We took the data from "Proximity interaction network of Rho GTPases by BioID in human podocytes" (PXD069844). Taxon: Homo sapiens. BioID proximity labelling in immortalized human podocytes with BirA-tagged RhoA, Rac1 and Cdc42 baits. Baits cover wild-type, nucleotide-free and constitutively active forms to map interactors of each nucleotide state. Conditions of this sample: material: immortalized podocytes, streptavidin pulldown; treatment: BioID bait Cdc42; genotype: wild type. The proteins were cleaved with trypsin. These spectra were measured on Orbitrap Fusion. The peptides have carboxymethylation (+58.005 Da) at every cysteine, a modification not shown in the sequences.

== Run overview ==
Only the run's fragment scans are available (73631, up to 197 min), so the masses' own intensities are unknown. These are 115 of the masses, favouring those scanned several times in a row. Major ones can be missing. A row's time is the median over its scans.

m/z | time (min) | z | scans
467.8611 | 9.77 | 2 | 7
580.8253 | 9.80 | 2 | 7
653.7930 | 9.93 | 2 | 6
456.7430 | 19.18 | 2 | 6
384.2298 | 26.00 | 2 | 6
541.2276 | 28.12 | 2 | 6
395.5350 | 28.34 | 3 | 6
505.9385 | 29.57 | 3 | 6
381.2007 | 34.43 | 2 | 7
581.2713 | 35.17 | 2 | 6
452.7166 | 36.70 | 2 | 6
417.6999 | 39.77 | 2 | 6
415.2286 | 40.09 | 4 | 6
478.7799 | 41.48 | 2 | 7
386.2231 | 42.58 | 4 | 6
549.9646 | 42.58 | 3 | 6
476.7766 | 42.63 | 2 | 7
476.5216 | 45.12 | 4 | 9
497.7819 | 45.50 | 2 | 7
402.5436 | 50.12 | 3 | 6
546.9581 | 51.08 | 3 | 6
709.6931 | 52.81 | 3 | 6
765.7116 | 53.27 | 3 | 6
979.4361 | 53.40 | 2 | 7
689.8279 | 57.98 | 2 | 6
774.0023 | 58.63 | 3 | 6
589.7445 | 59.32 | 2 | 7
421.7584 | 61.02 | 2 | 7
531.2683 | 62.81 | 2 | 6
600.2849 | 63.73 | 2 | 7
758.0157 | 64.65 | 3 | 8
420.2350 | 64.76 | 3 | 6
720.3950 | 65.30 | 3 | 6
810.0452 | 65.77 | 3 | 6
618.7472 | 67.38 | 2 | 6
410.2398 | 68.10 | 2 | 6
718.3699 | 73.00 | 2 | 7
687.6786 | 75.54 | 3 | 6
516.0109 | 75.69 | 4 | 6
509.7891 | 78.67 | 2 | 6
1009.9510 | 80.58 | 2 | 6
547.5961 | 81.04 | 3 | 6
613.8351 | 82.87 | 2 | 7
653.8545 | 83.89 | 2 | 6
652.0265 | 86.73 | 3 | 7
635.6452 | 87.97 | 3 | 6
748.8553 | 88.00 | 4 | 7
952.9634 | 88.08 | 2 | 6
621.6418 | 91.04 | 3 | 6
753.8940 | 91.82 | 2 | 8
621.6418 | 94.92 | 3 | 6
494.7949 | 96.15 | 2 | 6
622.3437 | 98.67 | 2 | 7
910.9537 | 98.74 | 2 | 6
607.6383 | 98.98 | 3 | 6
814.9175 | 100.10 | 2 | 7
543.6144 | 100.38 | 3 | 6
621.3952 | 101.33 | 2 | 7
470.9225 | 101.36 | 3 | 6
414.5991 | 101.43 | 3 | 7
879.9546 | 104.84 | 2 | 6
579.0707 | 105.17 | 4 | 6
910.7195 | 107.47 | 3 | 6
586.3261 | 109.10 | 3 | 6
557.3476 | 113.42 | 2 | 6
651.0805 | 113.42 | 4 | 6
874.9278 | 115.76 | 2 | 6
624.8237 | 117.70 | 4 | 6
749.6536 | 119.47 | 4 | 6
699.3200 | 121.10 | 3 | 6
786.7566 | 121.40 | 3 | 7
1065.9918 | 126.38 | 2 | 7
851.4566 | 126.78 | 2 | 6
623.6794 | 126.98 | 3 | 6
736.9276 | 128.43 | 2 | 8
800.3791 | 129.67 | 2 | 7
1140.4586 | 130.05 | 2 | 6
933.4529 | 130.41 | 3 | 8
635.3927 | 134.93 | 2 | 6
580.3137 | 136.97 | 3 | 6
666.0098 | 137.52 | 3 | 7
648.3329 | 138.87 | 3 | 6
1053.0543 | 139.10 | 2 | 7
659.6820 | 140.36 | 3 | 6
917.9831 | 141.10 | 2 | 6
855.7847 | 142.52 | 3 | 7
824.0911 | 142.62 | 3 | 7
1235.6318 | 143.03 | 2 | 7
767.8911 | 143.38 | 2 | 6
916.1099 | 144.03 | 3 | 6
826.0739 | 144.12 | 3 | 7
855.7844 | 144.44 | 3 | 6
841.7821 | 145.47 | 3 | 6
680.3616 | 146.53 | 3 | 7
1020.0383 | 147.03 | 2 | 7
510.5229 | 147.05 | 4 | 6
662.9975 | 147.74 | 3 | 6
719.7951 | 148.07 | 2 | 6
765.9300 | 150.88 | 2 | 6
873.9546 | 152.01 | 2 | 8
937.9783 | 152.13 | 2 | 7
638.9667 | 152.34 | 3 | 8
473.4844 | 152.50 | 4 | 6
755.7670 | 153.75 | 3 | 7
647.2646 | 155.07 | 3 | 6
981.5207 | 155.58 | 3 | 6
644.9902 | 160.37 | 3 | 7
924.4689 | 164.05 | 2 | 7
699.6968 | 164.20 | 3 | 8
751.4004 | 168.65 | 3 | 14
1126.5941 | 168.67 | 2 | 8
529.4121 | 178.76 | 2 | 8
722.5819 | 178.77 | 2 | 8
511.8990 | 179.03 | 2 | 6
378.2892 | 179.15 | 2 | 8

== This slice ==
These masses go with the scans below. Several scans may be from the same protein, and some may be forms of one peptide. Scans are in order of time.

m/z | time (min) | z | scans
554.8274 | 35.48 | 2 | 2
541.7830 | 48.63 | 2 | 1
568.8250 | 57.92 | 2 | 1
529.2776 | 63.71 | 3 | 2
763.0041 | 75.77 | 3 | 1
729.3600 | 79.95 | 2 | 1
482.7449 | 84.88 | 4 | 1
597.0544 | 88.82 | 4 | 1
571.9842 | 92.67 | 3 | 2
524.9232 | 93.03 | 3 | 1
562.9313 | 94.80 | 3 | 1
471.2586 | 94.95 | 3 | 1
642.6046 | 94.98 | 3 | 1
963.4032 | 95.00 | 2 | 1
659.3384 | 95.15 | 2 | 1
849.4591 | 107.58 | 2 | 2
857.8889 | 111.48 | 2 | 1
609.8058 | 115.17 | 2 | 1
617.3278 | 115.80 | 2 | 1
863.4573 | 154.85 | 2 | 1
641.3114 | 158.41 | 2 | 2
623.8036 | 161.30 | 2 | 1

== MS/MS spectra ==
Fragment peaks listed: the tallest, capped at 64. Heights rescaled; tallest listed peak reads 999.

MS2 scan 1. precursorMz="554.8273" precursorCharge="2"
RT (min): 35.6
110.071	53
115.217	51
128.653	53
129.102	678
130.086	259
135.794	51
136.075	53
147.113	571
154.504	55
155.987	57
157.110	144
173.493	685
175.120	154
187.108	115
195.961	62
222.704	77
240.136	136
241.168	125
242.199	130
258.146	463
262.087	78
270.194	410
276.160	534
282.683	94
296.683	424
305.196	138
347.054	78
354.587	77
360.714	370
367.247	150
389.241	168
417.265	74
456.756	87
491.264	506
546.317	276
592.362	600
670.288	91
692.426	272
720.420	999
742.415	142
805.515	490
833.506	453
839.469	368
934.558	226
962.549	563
Interpreted peaks: b6 (720.420), y1-H2O (129.102), b5 (592.362), y1 (147.113), b8 (962.549), y2 (276.160), a7 (805.515), y2-H2O (258.146), b7 (833.506), b5 2+ (296.683), b2 (270.194), b6 2+ (360.714), y7 (839.469), prec-NH3 2+ (546.317), a6 (692.426), y1-NH3 (130.086), a8 (934.558), y3 (389.241), b3 (367.247), y6 (742.415), a2 (242.199)
Best match: RLPPQQIEK
Confidence: high, 99%
Protein: F-actin-capping protein subunit beta (CAPZB, P47756)

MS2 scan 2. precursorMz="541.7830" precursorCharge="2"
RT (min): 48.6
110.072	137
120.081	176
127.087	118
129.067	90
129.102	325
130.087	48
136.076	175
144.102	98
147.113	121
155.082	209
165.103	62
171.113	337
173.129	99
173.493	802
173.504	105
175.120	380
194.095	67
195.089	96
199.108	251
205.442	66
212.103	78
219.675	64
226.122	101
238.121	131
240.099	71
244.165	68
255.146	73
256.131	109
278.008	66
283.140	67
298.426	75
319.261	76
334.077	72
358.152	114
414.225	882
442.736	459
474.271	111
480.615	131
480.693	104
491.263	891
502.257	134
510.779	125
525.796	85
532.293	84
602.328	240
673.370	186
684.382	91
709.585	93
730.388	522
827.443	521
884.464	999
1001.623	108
Interpreted peaks: y9 (884.464), y10 2+ (491.263), y8 2+ (414.225), y7 (730.388), y8 (827.443), y9 2+ (442.736), y1 (175.120), a2 (171.113), b2 (199.108), y5 (602.328), internal-PG (155.082), y6 (673.370), b3-H2O (238.121), internal-PG-CO (127.087), y4 (474.271), b3 (256.131), internal-PGA (226.122), internal-GA (129.067), internal-GPG (212.103), internal-GPGA (283.140)
Best match: TPGPGAQS[+27.9949]ALR
Confidence: fairly high, 85%
Close rivals: none of these (very low, 15%)
Protein: Small ribosomal subunit protein uS11 (RPS14, P62263)

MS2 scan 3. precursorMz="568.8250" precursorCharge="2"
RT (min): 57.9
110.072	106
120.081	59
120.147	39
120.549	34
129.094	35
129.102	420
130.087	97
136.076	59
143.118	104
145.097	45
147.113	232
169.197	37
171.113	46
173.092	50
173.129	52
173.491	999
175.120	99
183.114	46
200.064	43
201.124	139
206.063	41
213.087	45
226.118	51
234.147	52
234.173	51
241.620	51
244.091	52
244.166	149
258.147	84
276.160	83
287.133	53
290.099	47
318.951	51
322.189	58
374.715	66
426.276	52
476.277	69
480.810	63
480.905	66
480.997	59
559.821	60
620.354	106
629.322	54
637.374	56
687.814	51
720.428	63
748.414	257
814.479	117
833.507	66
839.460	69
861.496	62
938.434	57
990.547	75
Against scan 1, the neutral mass is about 28.00 Da heavier. The peaks in common include scan 1's y1, y2 and y7. Moved by the same mass, divided by the ion's charge: scan 1's b5 to 620.354, b6 to 748.414, b6 2+ to 374.715, b7 to 861.496, b8 to 990.547.
Interpreted peaks: y1-H2O (129.102), b6 (748.414), y1 (147.113), b5 (620.354), y1-NH3 (130.087), y2-H2O (258.147), y2 (276.160), b8 (990.547), y7 (839.460), b6 2+ (374.715), a7 (833.507), b7 (861.496), prec-H2O 2+ (559.821)
Best match: [+27.9949]-RLPPQQIEK
Confidence: medium, 75%
Close rivals: none of these (very low, 25%)
Protein: F-actin-capping protein subunit beta (CAPZB, P47756), if the peptide is right

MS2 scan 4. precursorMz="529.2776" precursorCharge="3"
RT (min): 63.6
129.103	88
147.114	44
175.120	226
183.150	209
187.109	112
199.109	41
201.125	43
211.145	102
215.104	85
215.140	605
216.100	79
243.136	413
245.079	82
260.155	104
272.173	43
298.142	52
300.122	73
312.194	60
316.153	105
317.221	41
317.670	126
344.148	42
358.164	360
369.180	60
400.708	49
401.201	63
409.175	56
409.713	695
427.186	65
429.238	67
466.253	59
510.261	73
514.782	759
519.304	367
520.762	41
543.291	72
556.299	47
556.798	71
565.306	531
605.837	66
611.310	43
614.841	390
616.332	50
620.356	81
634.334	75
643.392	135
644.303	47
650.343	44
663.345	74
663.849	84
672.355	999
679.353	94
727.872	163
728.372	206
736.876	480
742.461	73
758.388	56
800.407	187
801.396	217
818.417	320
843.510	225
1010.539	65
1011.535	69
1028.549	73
Interpreted peaks: y12 2+ (672.355), y9 2+ (514.782), y7 2+ (409.713), a2 (215.140), y10 2+ (565.306), y13 2+ (736.876), b2 (243.136), y11 2+ (614.841), y4 (519.304), b3 (358.164), y7 (818.417), y1 (175.120), y7-NH3 (801.396), internal-PI-CO (183.150), y13-H2O 2+ isotope (728.372), y7-H2O (800.407), y13-H2O 2+ (727.872), y5 2+ (317.670), internal-DV-CO (187.109), internal-DVT (316.153), y4 2+ (260.155), internal-PI (211.145), internal-DV (215.104), y12-H2O 2+ isotope (663.849), internal-ED (245.079), y5 (634.334), y12-H2O 2+ (663.345), y9 (1028.549), internal-PIPSD (510.261), internal-PSD (300.122), y10-NH3 2+ (556.798), y9-NH3 (1011.535), y11-H2O 2+ (605.837), y9-H2O (1010.539), y7-NH3 2+ (401.201), internal-TPI (312.194), y8 2+ (466.253), internal-DVT-H2O (298.142), y7-H2O 2+ (400.708), y10-H2O 2+ (556.299), internal-PSDSTR (644.303), internal-VT (201.125), internal-EDV (344.148), internal-TP (199.109)
Best match: IEDVTPIPSDSTRR
Confidence: high, 99%
Protein: Small ribosomal subunit protein uS11 (RPS14, P62263)

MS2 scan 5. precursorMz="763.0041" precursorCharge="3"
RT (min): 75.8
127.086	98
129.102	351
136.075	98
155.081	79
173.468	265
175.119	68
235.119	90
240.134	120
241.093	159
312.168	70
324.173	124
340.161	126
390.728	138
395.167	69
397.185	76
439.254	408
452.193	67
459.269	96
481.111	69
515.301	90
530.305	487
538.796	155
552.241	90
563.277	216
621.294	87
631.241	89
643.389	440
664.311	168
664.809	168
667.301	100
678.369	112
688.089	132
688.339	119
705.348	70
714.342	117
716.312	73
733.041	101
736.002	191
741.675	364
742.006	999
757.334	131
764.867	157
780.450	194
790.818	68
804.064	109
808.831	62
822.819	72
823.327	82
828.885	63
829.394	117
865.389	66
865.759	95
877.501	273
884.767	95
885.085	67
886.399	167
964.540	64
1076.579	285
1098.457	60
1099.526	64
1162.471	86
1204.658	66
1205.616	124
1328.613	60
Interpreted peaks: y5 (530.305), y6 (643.389), y8 2+ (439.254), prec-CH4SO 3+ (741.675), y8 (877.501), y10 2+ (563.277), y7 (780.450), y12 2+ isotope (664.809), y12 2+ (664.311), y16 2+ (886.399), y7 2+ (390.728), prec-NH3 3+ (757.334), y15 2+ isotope (829.394), y4 (459.269), b5 (631.241), b14 2+ isotope (823.327), b14 2+ (822.819), y1 (175.119), y9 (964.540), y15 2+ (828.885), b10-CH4SO (1098.457)
Best match: [-17.0265]-QM[+15.9949]EKDETVSDCSPHIANIGR
Confidence: high, 99%
Protein: F-actin-capping protein subunit beta (CAPZB, P47756)

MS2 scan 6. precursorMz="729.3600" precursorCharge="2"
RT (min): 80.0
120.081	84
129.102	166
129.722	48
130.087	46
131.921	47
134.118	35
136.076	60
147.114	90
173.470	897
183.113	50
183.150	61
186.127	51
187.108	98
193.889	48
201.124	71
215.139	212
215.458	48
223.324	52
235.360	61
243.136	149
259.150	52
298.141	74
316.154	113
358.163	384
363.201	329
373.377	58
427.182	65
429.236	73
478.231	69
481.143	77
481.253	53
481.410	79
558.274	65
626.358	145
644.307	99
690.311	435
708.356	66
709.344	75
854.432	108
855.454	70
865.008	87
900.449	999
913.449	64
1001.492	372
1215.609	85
Against scan 4, this peptide measures about 128.11 Da lighter. Recurring here: that scan's b2 and b3. Moved by the same mass: that scan's y7 to 690.311 (y6 here), y9 to 900.449 (y8 here).
Interpreted peaks: y8 (900.449), y6 (690.311), b3 (358.163), y9 (1001.492), y3 (363.201), a2 (215.139), b2 (243.136), internal-DVT (316.154), y11 (1215.609), internal-DVT-H2O (298.141), internal-VT (201.124), y4 (478.231), b5 (558.274), internal-VT-H2O (183.113)
Best match: IEDVTPIPS[+27.9949]DSTR
Confidence: fairly high, 85%
Close rivals: none of these (very low, 15%)
Protein: Small ribosomal subunit protein uS11 (RPS14, P62263)

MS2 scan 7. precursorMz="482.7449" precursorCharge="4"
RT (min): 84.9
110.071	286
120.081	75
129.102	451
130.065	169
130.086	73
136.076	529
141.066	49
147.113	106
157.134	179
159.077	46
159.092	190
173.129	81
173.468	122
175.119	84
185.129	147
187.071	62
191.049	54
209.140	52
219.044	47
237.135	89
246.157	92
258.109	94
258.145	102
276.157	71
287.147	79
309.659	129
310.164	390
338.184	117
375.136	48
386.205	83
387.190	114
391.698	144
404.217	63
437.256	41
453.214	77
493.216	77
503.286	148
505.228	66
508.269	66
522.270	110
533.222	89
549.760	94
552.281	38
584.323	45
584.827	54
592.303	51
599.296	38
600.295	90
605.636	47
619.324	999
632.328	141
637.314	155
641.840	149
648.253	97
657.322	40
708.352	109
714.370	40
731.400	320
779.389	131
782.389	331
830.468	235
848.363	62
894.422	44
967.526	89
Interpreted peaks: y1-H2O (129.102), y6 (731.400), immonium H (110.071), y7 (830.468), immonium W (159.092), y11 2+ (641.840), y4 (503.286), y5 (632.328), internal-SIH (338.184), y3-NH3 (387.190), y1 (147.113), y2-H2O (258.145), b9 2+ (549.760), internal-KGCW (533.222), y8 (967.526), y3-H2O (386.205), internal-DSIH (453.214), y1-NH3 (130.086), y2 (276.157), y3 (404.217), b7 (848.363), y10 2+ isotope (584.827), y15 3+ (605.636), y10 2+ (584.323), internal-SIHV (437.256), y6-NH3 (714.370), b10 2+ (599.296)
Best match: IKGCWDSIHVVEVQEK
Confidence: high, 99%
Protein: F-actin-capping protein subunit beta (CAPZB, P47756)

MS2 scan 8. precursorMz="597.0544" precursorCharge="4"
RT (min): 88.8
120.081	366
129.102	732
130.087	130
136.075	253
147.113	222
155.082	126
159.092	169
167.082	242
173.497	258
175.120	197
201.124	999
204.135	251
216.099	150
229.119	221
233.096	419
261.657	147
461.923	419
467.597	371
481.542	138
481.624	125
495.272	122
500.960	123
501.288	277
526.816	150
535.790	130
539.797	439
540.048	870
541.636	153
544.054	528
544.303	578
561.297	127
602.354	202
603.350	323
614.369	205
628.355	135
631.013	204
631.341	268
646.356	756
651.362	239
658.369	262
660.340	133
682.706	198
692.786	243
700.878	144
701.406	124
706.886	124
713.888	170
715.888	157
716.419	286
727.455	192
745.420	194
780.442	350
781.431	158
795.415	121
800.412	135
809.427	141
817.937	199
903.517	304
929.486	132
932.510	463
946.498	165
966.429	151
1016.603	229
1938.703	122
Interpreted peaks: nothing assigned
Best match: no peptide assigned

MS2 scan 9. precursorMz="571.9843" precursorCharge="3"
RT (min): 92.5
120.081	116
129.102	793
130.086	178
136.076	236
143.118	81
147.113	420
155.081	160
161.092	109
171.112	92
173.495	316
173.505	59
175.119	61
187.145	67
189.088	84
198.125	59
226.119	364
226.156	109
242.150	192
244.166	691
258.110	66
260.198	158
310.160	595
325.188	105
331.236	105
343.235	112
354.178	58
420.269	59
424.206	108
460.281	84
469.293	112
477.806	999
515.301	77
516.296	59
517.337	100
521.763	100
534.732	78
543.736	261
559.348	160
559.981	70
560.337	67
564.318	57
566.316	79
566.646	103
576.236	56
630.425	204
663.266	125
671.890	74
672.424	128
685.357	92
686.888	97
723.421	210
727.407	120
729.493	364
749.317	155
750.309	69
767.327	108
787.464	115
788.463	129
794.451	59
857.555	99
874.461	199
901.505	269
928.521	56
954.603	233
Interpreted peaks: y1-H2O (129.102), y1 (147.113), b2-H2O (226.119), y8 (901.505), y1-NH3 (130.086), y5 (559.348), y2 (260.198), y6 (672.424), y13-NH3 2+ (727.407), y7 (787.464), y3 (331.236), prec-NH3 3+ isotope (566.646), b9 2+ (521.763), b6 (685.357), y4 (460.281), prec-NH3 3+ (566.316), y9 2+ (515.301), y12 2+ (671.890), b3-H2O (354.178)
Best match: [+27.9949]-SKQEALKNDLVEALK
Confidence: medium, 80%
Close rivals: none of these (very low, 20%)
Protein: F-actin-capping protein subunit beta (CAPZB, P47756), if the peptide is right

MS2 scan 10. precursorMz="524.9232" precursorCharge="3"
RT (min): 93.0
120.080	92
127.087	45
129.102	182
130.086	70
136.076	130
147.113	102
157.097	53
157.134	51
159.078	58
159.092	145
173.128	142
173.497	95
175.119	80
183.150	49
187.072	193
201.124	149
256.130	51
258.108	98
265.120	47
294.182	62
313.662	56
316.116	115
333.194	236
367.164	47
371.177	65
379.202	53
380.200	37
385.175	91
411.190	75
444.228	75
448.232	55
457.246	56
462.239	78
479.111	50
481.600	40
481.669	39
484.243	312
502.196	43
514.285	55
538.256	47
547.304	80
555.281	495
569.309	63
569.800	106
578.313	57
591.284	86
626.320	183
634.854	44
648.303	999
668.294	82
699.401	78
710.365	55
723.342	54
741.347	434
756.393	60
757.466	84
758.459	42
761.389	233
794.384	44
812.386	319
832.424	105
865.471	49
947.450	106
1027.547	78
Interpreted peaks: nothing assigned
Best match: not identified

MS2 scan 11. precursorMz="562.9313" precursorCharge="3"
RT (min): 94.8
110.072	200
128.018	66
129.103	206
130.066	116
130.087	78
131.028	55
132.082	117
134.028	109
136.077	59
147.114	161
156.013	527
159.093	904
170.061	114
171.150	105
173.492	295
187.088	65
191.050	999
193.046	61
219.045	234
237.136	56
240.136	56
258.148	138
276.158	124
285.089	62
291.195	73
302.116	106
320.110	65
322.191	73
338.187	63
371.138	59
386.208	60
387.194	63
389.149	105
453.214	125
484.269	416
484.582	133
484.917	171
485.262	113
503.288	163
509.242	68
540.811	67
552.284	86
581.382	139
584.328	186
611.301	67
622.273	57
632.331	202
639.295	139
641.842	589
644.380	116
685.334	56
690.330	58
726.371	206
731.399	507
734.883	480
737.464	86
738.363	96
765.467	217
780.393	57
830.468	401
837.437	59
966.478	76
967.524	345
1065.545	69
Against scan 7, this peptide measures about 241.18 Da lighter. Recurring here: scan 7's y2, y4, y5, y6, y7, y8, y10 2+ and y11 2+.
Interpreted peaks: a2 (191.050), immonium W (159.093), y11 2+ (641.842), y6 (731.399), y12 2+ (734.883), y8 2+ (484.269), y7 (830.468), y8 (967.524), b2 (219.045), y1-H2O (129.103), y12-NH3 2+ (726.371), y5 (632.331), immonium H (110.072), y10 2+ (584.328), y4 (503.288), y1 (147.114), y2-H2O (258.148), internal-DSIH (453.214), y2 (276.158), internal-WD (302.116), internal-WDS (389.149), y1-NH3 (130.087), y9 2+ (540.811), y3-NH3 (387.194), internal-SIH (338.187), y3-H2O (386.208), internal-WDS-H2O (371.138), internal-HV (237.136)
Best match: GCWDSIHVVEVQEK
Confidence: high, 99%
Protein: F-actin-capping protein subunit beta (CAPZB, P47756)

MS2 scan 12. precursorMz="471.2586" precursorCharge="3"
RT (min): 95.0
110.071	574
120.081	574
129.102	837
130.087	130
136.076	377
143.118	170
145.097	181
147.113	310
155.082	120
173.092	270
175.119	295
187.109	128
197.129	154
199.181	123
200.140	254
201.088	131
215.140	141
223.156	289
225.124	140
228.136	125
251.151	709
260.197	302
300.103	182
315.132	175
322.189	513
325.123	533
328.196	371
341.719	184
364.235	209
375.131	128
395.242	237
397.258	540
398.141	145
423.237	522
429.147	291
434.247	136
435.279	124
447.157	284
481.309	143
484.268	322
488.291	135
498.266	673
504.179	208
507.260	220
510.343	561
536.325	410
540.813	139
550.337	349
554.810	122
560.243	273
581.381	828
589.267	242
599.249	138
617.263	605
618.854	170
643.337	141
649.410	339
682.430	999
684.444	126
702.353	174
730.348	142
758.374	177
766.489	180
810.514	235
Interpreted peaks: y6 (682.430), y1-H2O (129.102), y5 (581.381), b5 (617.263), immonium H (110.071), y4 (510.343), y3 (397.258), internal-TALH (423.237), internal-ALH (322.189), y1 (147.113), y2 (260.197), b3-H2O (429.147), b3 (447.157), b4 (560.243), a5 (589.267), internal-LHI (364.235), y6 2+ (341.719), b2-H2O (300.103), a6 (702.353), b6 (730.348), b5-H2O (599.249), y1-NH3 (130.087)
Best match: [+27.9949]-CKELGITALHIK
Confidence: fairly high, 85%
Close rivals: none of these (very low, 15%)
Protein: Small ribosomal subunit protein uS11 (RPS14, P62263)

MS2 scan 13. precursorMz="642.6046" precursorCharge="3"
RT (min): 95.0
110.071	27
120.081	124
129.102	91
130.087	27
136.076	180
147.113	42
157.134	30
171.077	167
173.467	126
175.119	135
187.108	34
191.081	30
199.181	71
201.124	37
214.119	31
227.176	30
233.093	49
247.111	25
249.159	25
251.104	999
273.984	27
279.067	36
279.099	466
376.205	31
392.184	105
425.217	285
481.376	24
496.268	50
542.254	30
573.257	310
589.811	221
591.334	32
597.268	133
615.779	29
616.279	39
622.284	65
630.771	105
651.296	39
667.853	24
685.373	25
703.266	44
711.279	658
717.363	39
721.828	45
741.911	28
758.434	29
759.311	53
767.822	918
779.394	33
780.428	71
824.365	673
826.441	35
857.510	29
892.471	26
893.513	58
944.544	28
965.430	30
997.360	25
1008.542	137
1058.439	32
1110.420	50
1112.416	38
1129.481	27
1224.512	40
Interpreted peaks: a2 (251.104), y12 2+ (767.822), y13 2+ (824.365), y11 2+ (711.279), b2 (279.099), y9 2+ (573.257), y3 (425.217), immonium Y (136.076), y1 (175.119), y5 (597.268), b3 (392.184), y10 2+ (630.771), internal-LL-CO (199.181), y12-NH3 2+ (759.311), internal-LL (227.176)
Best match: DYLLCDYNRDGDSYR
Confidence: high, 99%
Protein: F-actin-capping protein subunit beta (CAPZB, P47756)

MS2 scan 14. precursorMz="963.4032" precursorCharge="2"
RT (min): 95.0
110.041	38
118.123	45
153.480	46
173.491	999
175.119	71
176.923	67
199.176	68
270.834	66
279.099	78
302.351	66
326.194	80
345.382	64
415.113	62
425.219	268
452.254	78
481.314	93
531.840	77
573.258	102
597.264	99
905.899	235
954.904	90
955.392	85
Same neutral mass as scan 13, in a different charge state and at about the same time. Recurring here: that scan's b2, y1, y3, y5 and y9 2+.
Interpreted peaks: y3 (425.219), y14 2+ (905.899), y9 2+ (573.258), y5 (597.264), prec-NH3 2+ (954.904), b2 (279.099), y1 (175.119)
Best match: DYLLCDYNRDGDSYR
Confidence: fairly high, 90%
Protein: F-actin-capping protein subunit beta (CAPZB, P47756)

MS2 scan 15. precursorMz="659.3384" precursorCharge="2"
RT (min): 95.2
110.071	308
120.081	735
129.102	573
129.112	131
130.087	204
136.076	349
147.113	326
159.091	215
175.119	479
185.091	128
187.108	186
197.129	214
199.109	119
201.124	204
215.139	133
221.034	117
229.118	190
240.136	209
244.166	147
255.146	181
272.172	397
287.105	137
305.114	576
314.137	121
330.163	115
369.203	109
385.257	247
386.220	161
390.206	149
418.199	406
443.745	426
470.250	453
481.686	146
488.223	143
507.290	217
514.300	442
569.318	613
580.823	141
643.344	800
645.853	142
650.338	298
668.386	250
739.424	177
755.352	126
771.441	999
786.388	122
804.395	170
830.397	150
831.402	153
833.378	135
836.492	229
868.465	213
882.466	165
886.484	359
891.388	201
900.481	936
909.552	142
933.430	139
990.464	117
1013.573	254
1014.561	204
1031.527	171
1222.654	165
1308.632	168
Interpreted peaks: y6 (771.441), y7 (900.481), y5 (643.344), immonium F (120.081), b2 (305.114), y1 (175.119), y4 (514.300), b3 (418.199), y2 (272.172), prec-H2O 2+ (650.338), y8 (1013.573), y3 (385.257), y8 2+ (507.290), y2-NH3 (255.146), y7-H2O (882.466), y6 2+ (386.220), a3 (390.206), y9 2+ (580.823), b7 (933.430), b2-H2O (287.105)
Best match: [+27.9949]-EFLEKEELPR
Confidence: fairly high, 90%
Protein: Sorting nexin-1 (SNX1, Q13596)

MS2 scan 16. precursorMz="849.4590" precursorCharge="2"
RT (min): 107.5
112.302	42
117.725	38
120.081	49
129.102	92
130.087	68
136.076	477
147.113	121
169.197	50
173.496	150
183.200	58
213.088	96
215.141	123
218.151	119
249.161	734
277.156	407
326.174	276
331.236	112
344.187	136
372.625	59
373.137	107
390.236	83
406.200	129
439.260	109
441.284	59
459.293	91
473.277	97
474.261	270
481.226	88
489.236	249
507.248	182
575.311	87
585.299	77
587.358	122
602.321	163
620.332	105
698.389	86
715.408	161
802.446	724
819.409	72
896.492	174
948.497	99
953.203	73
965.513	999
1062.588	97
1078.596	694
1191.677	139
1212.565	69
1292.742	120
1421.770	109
Interpreted peaks: y8 (965.513), a2 (249.161), y7 (802.446), y9 (1078.596), immonium Y (136.076), b2 (277.156), b4-H2O (489.236), b4 (507.248), b7 (896.492), b5-H2O (602.321), y6 (715.408), y10 (1191.677), b3 (406.200), internal-TL (215.141), y5 (587.358), y1 (147.113), y11 (1292.742), y2 (218.151), y3 (331.236), y12 (1421.770), b5 (620.332), y1-H2O (129.102), y4 (459.293), y6-NH3 (698.389), y1-NH3 (130.087), y4-H2O (441.284)
Best match: YLETLLYSQQQLAK
Confidence: high, 99%
Protein: Sorting nexin-1 (SNX1, Q13596)

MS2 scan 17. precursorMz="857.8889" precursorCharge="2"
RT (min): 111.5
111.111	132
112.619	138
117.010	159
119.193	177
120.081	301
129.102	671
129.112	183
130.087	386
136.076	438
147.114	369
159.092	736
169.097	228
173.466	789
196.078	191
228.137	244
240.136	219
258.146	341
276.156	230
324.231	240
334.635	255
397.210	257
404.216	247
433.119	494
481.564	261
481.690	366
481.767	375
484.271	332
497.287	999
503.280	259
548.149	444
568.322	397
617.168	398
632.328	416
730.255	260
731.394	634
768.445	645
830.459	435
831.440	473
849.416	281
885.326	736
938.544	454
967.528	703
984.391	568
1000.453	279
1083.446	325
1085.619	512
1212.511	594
Compared with scan 11, this peptide measures about 27.99 Da heavier. The peaks in common include scan 11's y1, y2, y4, y5, y6, y7, y8 and y8 2+.
Interpreted peaks: immonium W (159.092), b7 (885.326), y8 (967.528), y1-H2O (129.102), y6 (731.394), b10 (1212.511), b8 (984.391), b3 (433.119), b4 (548.149), y7 (830.459), y5 (632.328), b5-H2O (617.168), y1-NH3 (130.087), y1 (147.114), y2-H2O (258.146), y8 2+ (484.271), b9 (1083.446), b6-H2O (730.255), y4 (503.280), y3 (404.216), internal-VQ (228.137), y2 (276.156)
Best match: [+27.9949]-GCWDSIHVVEVQEK
Confidence: fairly high, 90%
Protein: F-actin-capping protein subunit beta (CAPZB, P47756)

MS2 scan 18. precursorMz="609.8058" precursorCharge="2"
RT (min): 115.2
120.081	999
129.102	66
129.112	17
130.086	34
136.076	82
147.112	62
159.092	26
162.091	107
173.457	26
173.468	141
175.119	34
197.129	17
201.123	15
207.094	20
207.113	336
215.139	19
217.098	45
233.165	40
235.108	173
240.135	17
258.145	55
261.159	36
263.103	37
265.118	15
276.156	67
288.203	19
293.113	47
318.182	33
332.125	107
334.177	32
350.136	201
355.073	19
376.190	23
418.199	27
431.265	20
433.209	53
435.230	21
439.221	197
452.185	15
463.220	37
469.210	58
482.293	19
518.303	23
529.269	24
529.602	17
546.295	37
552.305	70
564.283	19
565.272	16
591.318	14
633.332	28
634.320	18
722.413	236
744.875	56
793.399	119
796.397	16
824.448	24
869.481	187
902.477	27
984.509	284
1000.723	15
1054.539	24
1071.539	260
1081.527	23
Interpreted peaks: immonium F (120.081), a2 (207.113), y8 (984.509), y9 (1071.539), y6 (722.413), b3 (350.136), y3 (439.221), y7 (869.481), b2 (235.108), b3-H2O (332.125), immonium Y (136.076), y4 (552.305), y2 (276.156), y1-H2O (129.102), y1 (147.112), y2-H2O (258.145), internal-DFLG (433.209), internal-YE (293.113), b2-H2O (217.098), internal-FL-CO (233.165), internal-SDFL (463.220), internal-DF (263.103), internal-FL (261.159), y1-NH3 (130.086), internal-FLG (318.182), internal-GLY (334.177), internal-DFL (376.190), internal-FLGL (431.265), internal-YE-CO (265.118), y5-H2O (591.318)
Best match: FSDFLGLYEK
Confidence: high, 99%
Protein: Sorting nexin-1 (SNX1, Q13596)

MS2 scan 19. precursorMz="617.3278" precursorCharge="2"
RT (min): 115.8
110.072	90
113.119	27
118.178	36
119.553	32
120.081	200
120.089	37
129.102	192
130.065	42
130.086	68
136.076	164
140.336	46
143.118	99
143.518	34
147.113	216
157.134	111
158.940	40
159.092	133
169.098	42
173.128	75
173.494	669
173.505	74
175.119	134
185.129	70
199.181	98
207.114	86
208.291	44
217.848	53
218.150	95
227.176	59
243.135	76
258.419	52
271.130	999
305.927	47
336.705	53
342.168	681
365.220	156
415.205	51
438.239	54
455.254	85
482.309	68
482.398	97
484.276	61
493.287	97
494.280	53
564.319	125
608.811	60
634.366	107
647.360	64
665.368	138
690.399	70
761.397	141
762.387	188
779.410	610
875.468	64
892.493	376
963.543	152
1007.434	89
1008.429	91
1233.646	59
Interpreted peaks: b2 (271.130), b3 (342.168), y7 (779.410), y8 (892.493), y1 (147.113), immonium F (120.081), y1-H2O (129.102), y7-NH3 (762.387), y3 (365.220), y9 (963.543), y7-H2O (761.397), y6 (665.368), y5 (564.319), internal-LA-CO (157.134), y4 (493.287), y2 (218.150), b4 (455.254), a2 (243.135), internal-LA (185.129), y1-NH3 (130.086), y6-H2O (647.360), y8-NH3 (875.468), prec-NH3 2+ (608.811), prec (1233.646), y8-NH3 2+ (438.239)
Best match: [+27.9949]-ELALNTAQFAK
Confidence: fairly high, 90%
Protein: Sorting nexin-1 (SNX1, Q13596)

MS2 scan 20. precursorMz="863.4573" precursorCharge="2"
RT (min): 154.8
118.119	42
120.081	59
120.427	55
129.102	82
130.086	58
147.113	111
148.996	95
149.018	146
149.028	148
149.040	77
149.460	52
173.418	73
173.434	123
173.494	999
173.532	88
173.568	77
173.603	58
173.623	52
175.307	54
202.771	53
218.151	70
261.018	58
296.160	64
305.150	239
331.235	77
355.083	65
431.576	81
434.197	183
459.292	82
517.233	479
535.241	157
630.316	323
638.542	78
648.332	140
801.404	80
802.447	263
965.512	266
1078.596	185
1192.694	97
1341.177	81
Against scan 16, the neutral mass is about 28.00 Da heavier. Recurring here: scan 16's y1, y2, y3, y4, y7, y8 and y9. Shifted by that mass: scan 16's b2 to 305.150, b3 to 434.197, b4 to 535.241, b5 to 648.332.
Interpreted peaks: b4-H2O (517.233), b5-H2O (630.316), y8 (965.512), y7 (802.447), b2 (305.150), y9 (1078.596), b3 (434.197), b4 (535.241), b5 (648.332), y1 (147.113), y4 (459.292), y1-H2O (129.102), y3 (331.235), y2 (218.151), y1-NH3 (130.086)
Best match: [+27.9949]-YLETLLYSQQQLAK
Confidence: fairly high, 90%
Protein: Sorting nexin-1 (SNX1, Q13596)

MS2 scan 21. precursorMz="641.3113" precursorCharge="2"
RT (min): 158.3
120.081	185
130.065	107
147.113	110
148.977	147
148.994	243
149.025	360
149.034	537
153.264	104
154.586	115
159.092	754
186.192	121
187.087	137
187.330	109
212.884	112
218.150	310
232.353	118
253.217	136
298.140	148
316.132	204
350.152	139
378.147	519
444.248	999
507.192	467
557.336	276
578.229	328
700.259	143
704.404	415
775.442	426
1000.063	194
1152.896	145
Interpreted peaks: y4 (444.248), immonium W (159.092), b2 (378.147), b3 (507.192), y7 (775.442), y6 (704.404), b4 (578.229), y2 (218.150), y5 (557.336), internal-WE (316.132), immonium F (120.081), internal-PEA (298.140), a2 (350.152), y1 (147.113)
Best match: [+27.9949]-YWEAFLPEAK
Confidence: fairly high, 90%
Protein: Sorting nexin-1 (SNX1, Q13596) (or a close relative)

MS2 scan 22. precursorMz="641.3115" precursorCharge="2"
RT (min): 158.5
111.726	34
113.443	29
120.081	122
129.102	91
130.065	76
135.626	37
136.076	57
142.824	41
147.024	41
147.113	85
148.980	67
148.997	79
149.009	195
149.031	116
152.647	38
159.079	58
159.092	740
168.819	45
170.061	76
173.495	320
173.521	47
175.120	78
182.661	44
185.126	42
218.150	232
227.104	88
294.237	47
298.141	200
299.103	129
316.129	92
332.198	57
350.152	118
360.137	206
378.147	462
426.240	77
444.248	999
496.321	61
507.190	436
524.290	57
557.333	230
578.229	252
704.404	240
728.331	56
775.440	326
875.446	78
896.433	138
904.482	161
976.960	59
The same precursor as scan 21 and at about the same time. The peaks in common include scan 21's b3, b4, y1, y2, y4, y5, y6 and y7.
Interpreted peaks: y4 (444.248), immonium W (159.092), b2 (378.147), b3 (507.190), y7 (775.440), b4 (578.229), y6 (704.404), y2 (218.150), y5 (557.333), b2-H2O (360.137), internal-PEA (298.141), y8 (904.482), immonium F (120.081), a2 (350.152), internal-WE (316.129), y1-H2O (129.102), internal-PE (227.104), y1 (147.113), y4-H2O (426.240), immonium Y (136.076), internal-AFL (332.198)
Best match: [+27.9949]-YWEAFLPEAK
Confidence: fairly high, 90%
Protein: Sorting nexin-1 (SNX1, Q13596) (or a close relative)

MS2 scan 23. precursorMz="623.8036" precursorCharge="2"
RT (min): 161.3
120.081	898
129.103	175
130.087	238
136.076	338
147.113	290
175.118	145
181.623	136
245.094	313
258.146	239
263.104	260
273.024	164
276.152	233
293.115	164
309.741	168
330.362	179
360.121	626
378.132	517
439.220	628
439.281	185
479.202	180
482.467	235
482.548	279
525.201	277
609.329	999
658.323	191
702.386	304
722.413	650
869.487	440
Relative to scan 18, the neutral mass is about 28.00 Da heavier. Recurring here: that scan's y1, y3, y6 and y7. Shifted by that mass: scan 18's b2 to 263.104, b3 to 378.132.
Interpreted peaks: y5 (609.329), immonium F (120.081), y6 (722.413), y3 (439.220), b3-H2O (360.121), b3 (378.132), y7 (869.487), immonium Y (136.076), b2-H2O (245.094), y1 (147.113), b4 (525.201), b2 (263.104), y2-H2O (258.146), y1-NH3 (130.087), y1-H2O (129.103), internal-YE (293.115)
Best match: [+27.9949]-FSDFLGLYEK
Confidence: fairly high, 90%
Protein: Sorting nexin-1 (SNX1, Q13596)

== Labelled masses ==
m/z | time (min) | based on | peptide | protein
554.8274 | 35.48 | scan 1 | RLPPQQIEK | CAPZB
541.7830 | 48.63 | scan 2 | TPGPGAQS[+27.9949]ALR | RPS14
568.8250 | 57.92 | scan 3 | [+27.9949]-RLPPQQIEK (uncertain) | CAPZB, if the peptide is right
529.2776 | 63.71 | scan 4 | IEDVTPIPSDSTRR | RPS14
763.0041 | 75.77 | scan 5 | [-17.0265]-QM[+15.9949]EKDETVSDCSPHIANIGR | CAPZB
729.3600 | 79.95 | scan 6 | IEDVTPIPS[+27.9949]DSTR | RPS14
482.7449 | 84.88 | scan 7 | IKGCWDSIHVVEVQEK | CAPZB
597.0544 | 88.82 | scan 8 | not assigned | -
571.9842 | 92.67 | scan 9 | [+27.9949]-SKQEALKNDLVEALK (uncertain) | CAPZB, if the peptide is right
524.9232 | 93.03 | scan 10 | not assigned | -
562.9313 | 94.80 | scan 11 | GCWDSIHVVEVQEK | CAPZB
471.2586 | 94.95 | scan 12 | [+27.9949]-CKELGITALHIK | RPS14
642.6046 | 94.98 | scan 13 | DYLLCDYNRDGDSYR | CAPZB
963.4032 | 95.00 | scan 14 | DYLLCDYNRDGDSYR | CAPZB
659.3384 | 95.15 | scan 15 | [+27.9949]-EFLEKEELPR | SNX1
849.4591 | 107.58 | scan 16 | YLETLLYSQQQLAK | SNX1
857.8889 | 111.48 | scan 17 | [+27.9949]-GCWDSIHVVEVQEK | CAPZB
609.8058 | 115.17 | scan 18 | FSDFLGLYEK | SNX1
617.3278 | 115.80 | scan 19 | [+27.9949]-ELALNTAQFAK | SNX1
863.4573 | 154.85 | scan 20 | [+27.9949]-YLETLLYSQQQLAK | SNX1
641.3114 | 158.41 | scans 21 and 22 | [+27.9949]-YWEAFLPEAK | SNX1 (or a close relative)
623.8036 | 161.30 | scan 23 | [+27.9949]-FSDFLGLYEK | SNX1

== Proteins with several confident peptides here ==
- Scans 1, 5, 7, 11, 13, 14 and 17: 5 peptides of F-actin-capping protein subunit beta (CAPZB, P47756). These scans cover residues 15-23, 58-72, 144-159 and 196-215 of its 272 residues. Scans 3 and 9 may belong here too.
- Scans 2, 4, 6 and 12: 4 peptides of Small ribosomal subunit protein uS11 (RPS14, P62263). These scans cover residues 85-96, 107-117 and 129-142 of its 151 residues.
- Scans 15, 16, 18, 19, 20, 21, 22 and 23: 5 peptides of Sorting nexin-1 (SNX1, Q13596). These scans cover residues 187-196, 263-272, 339-349 and 496-519 of its 522 residues. 1 of the peptides could also come from a close relative.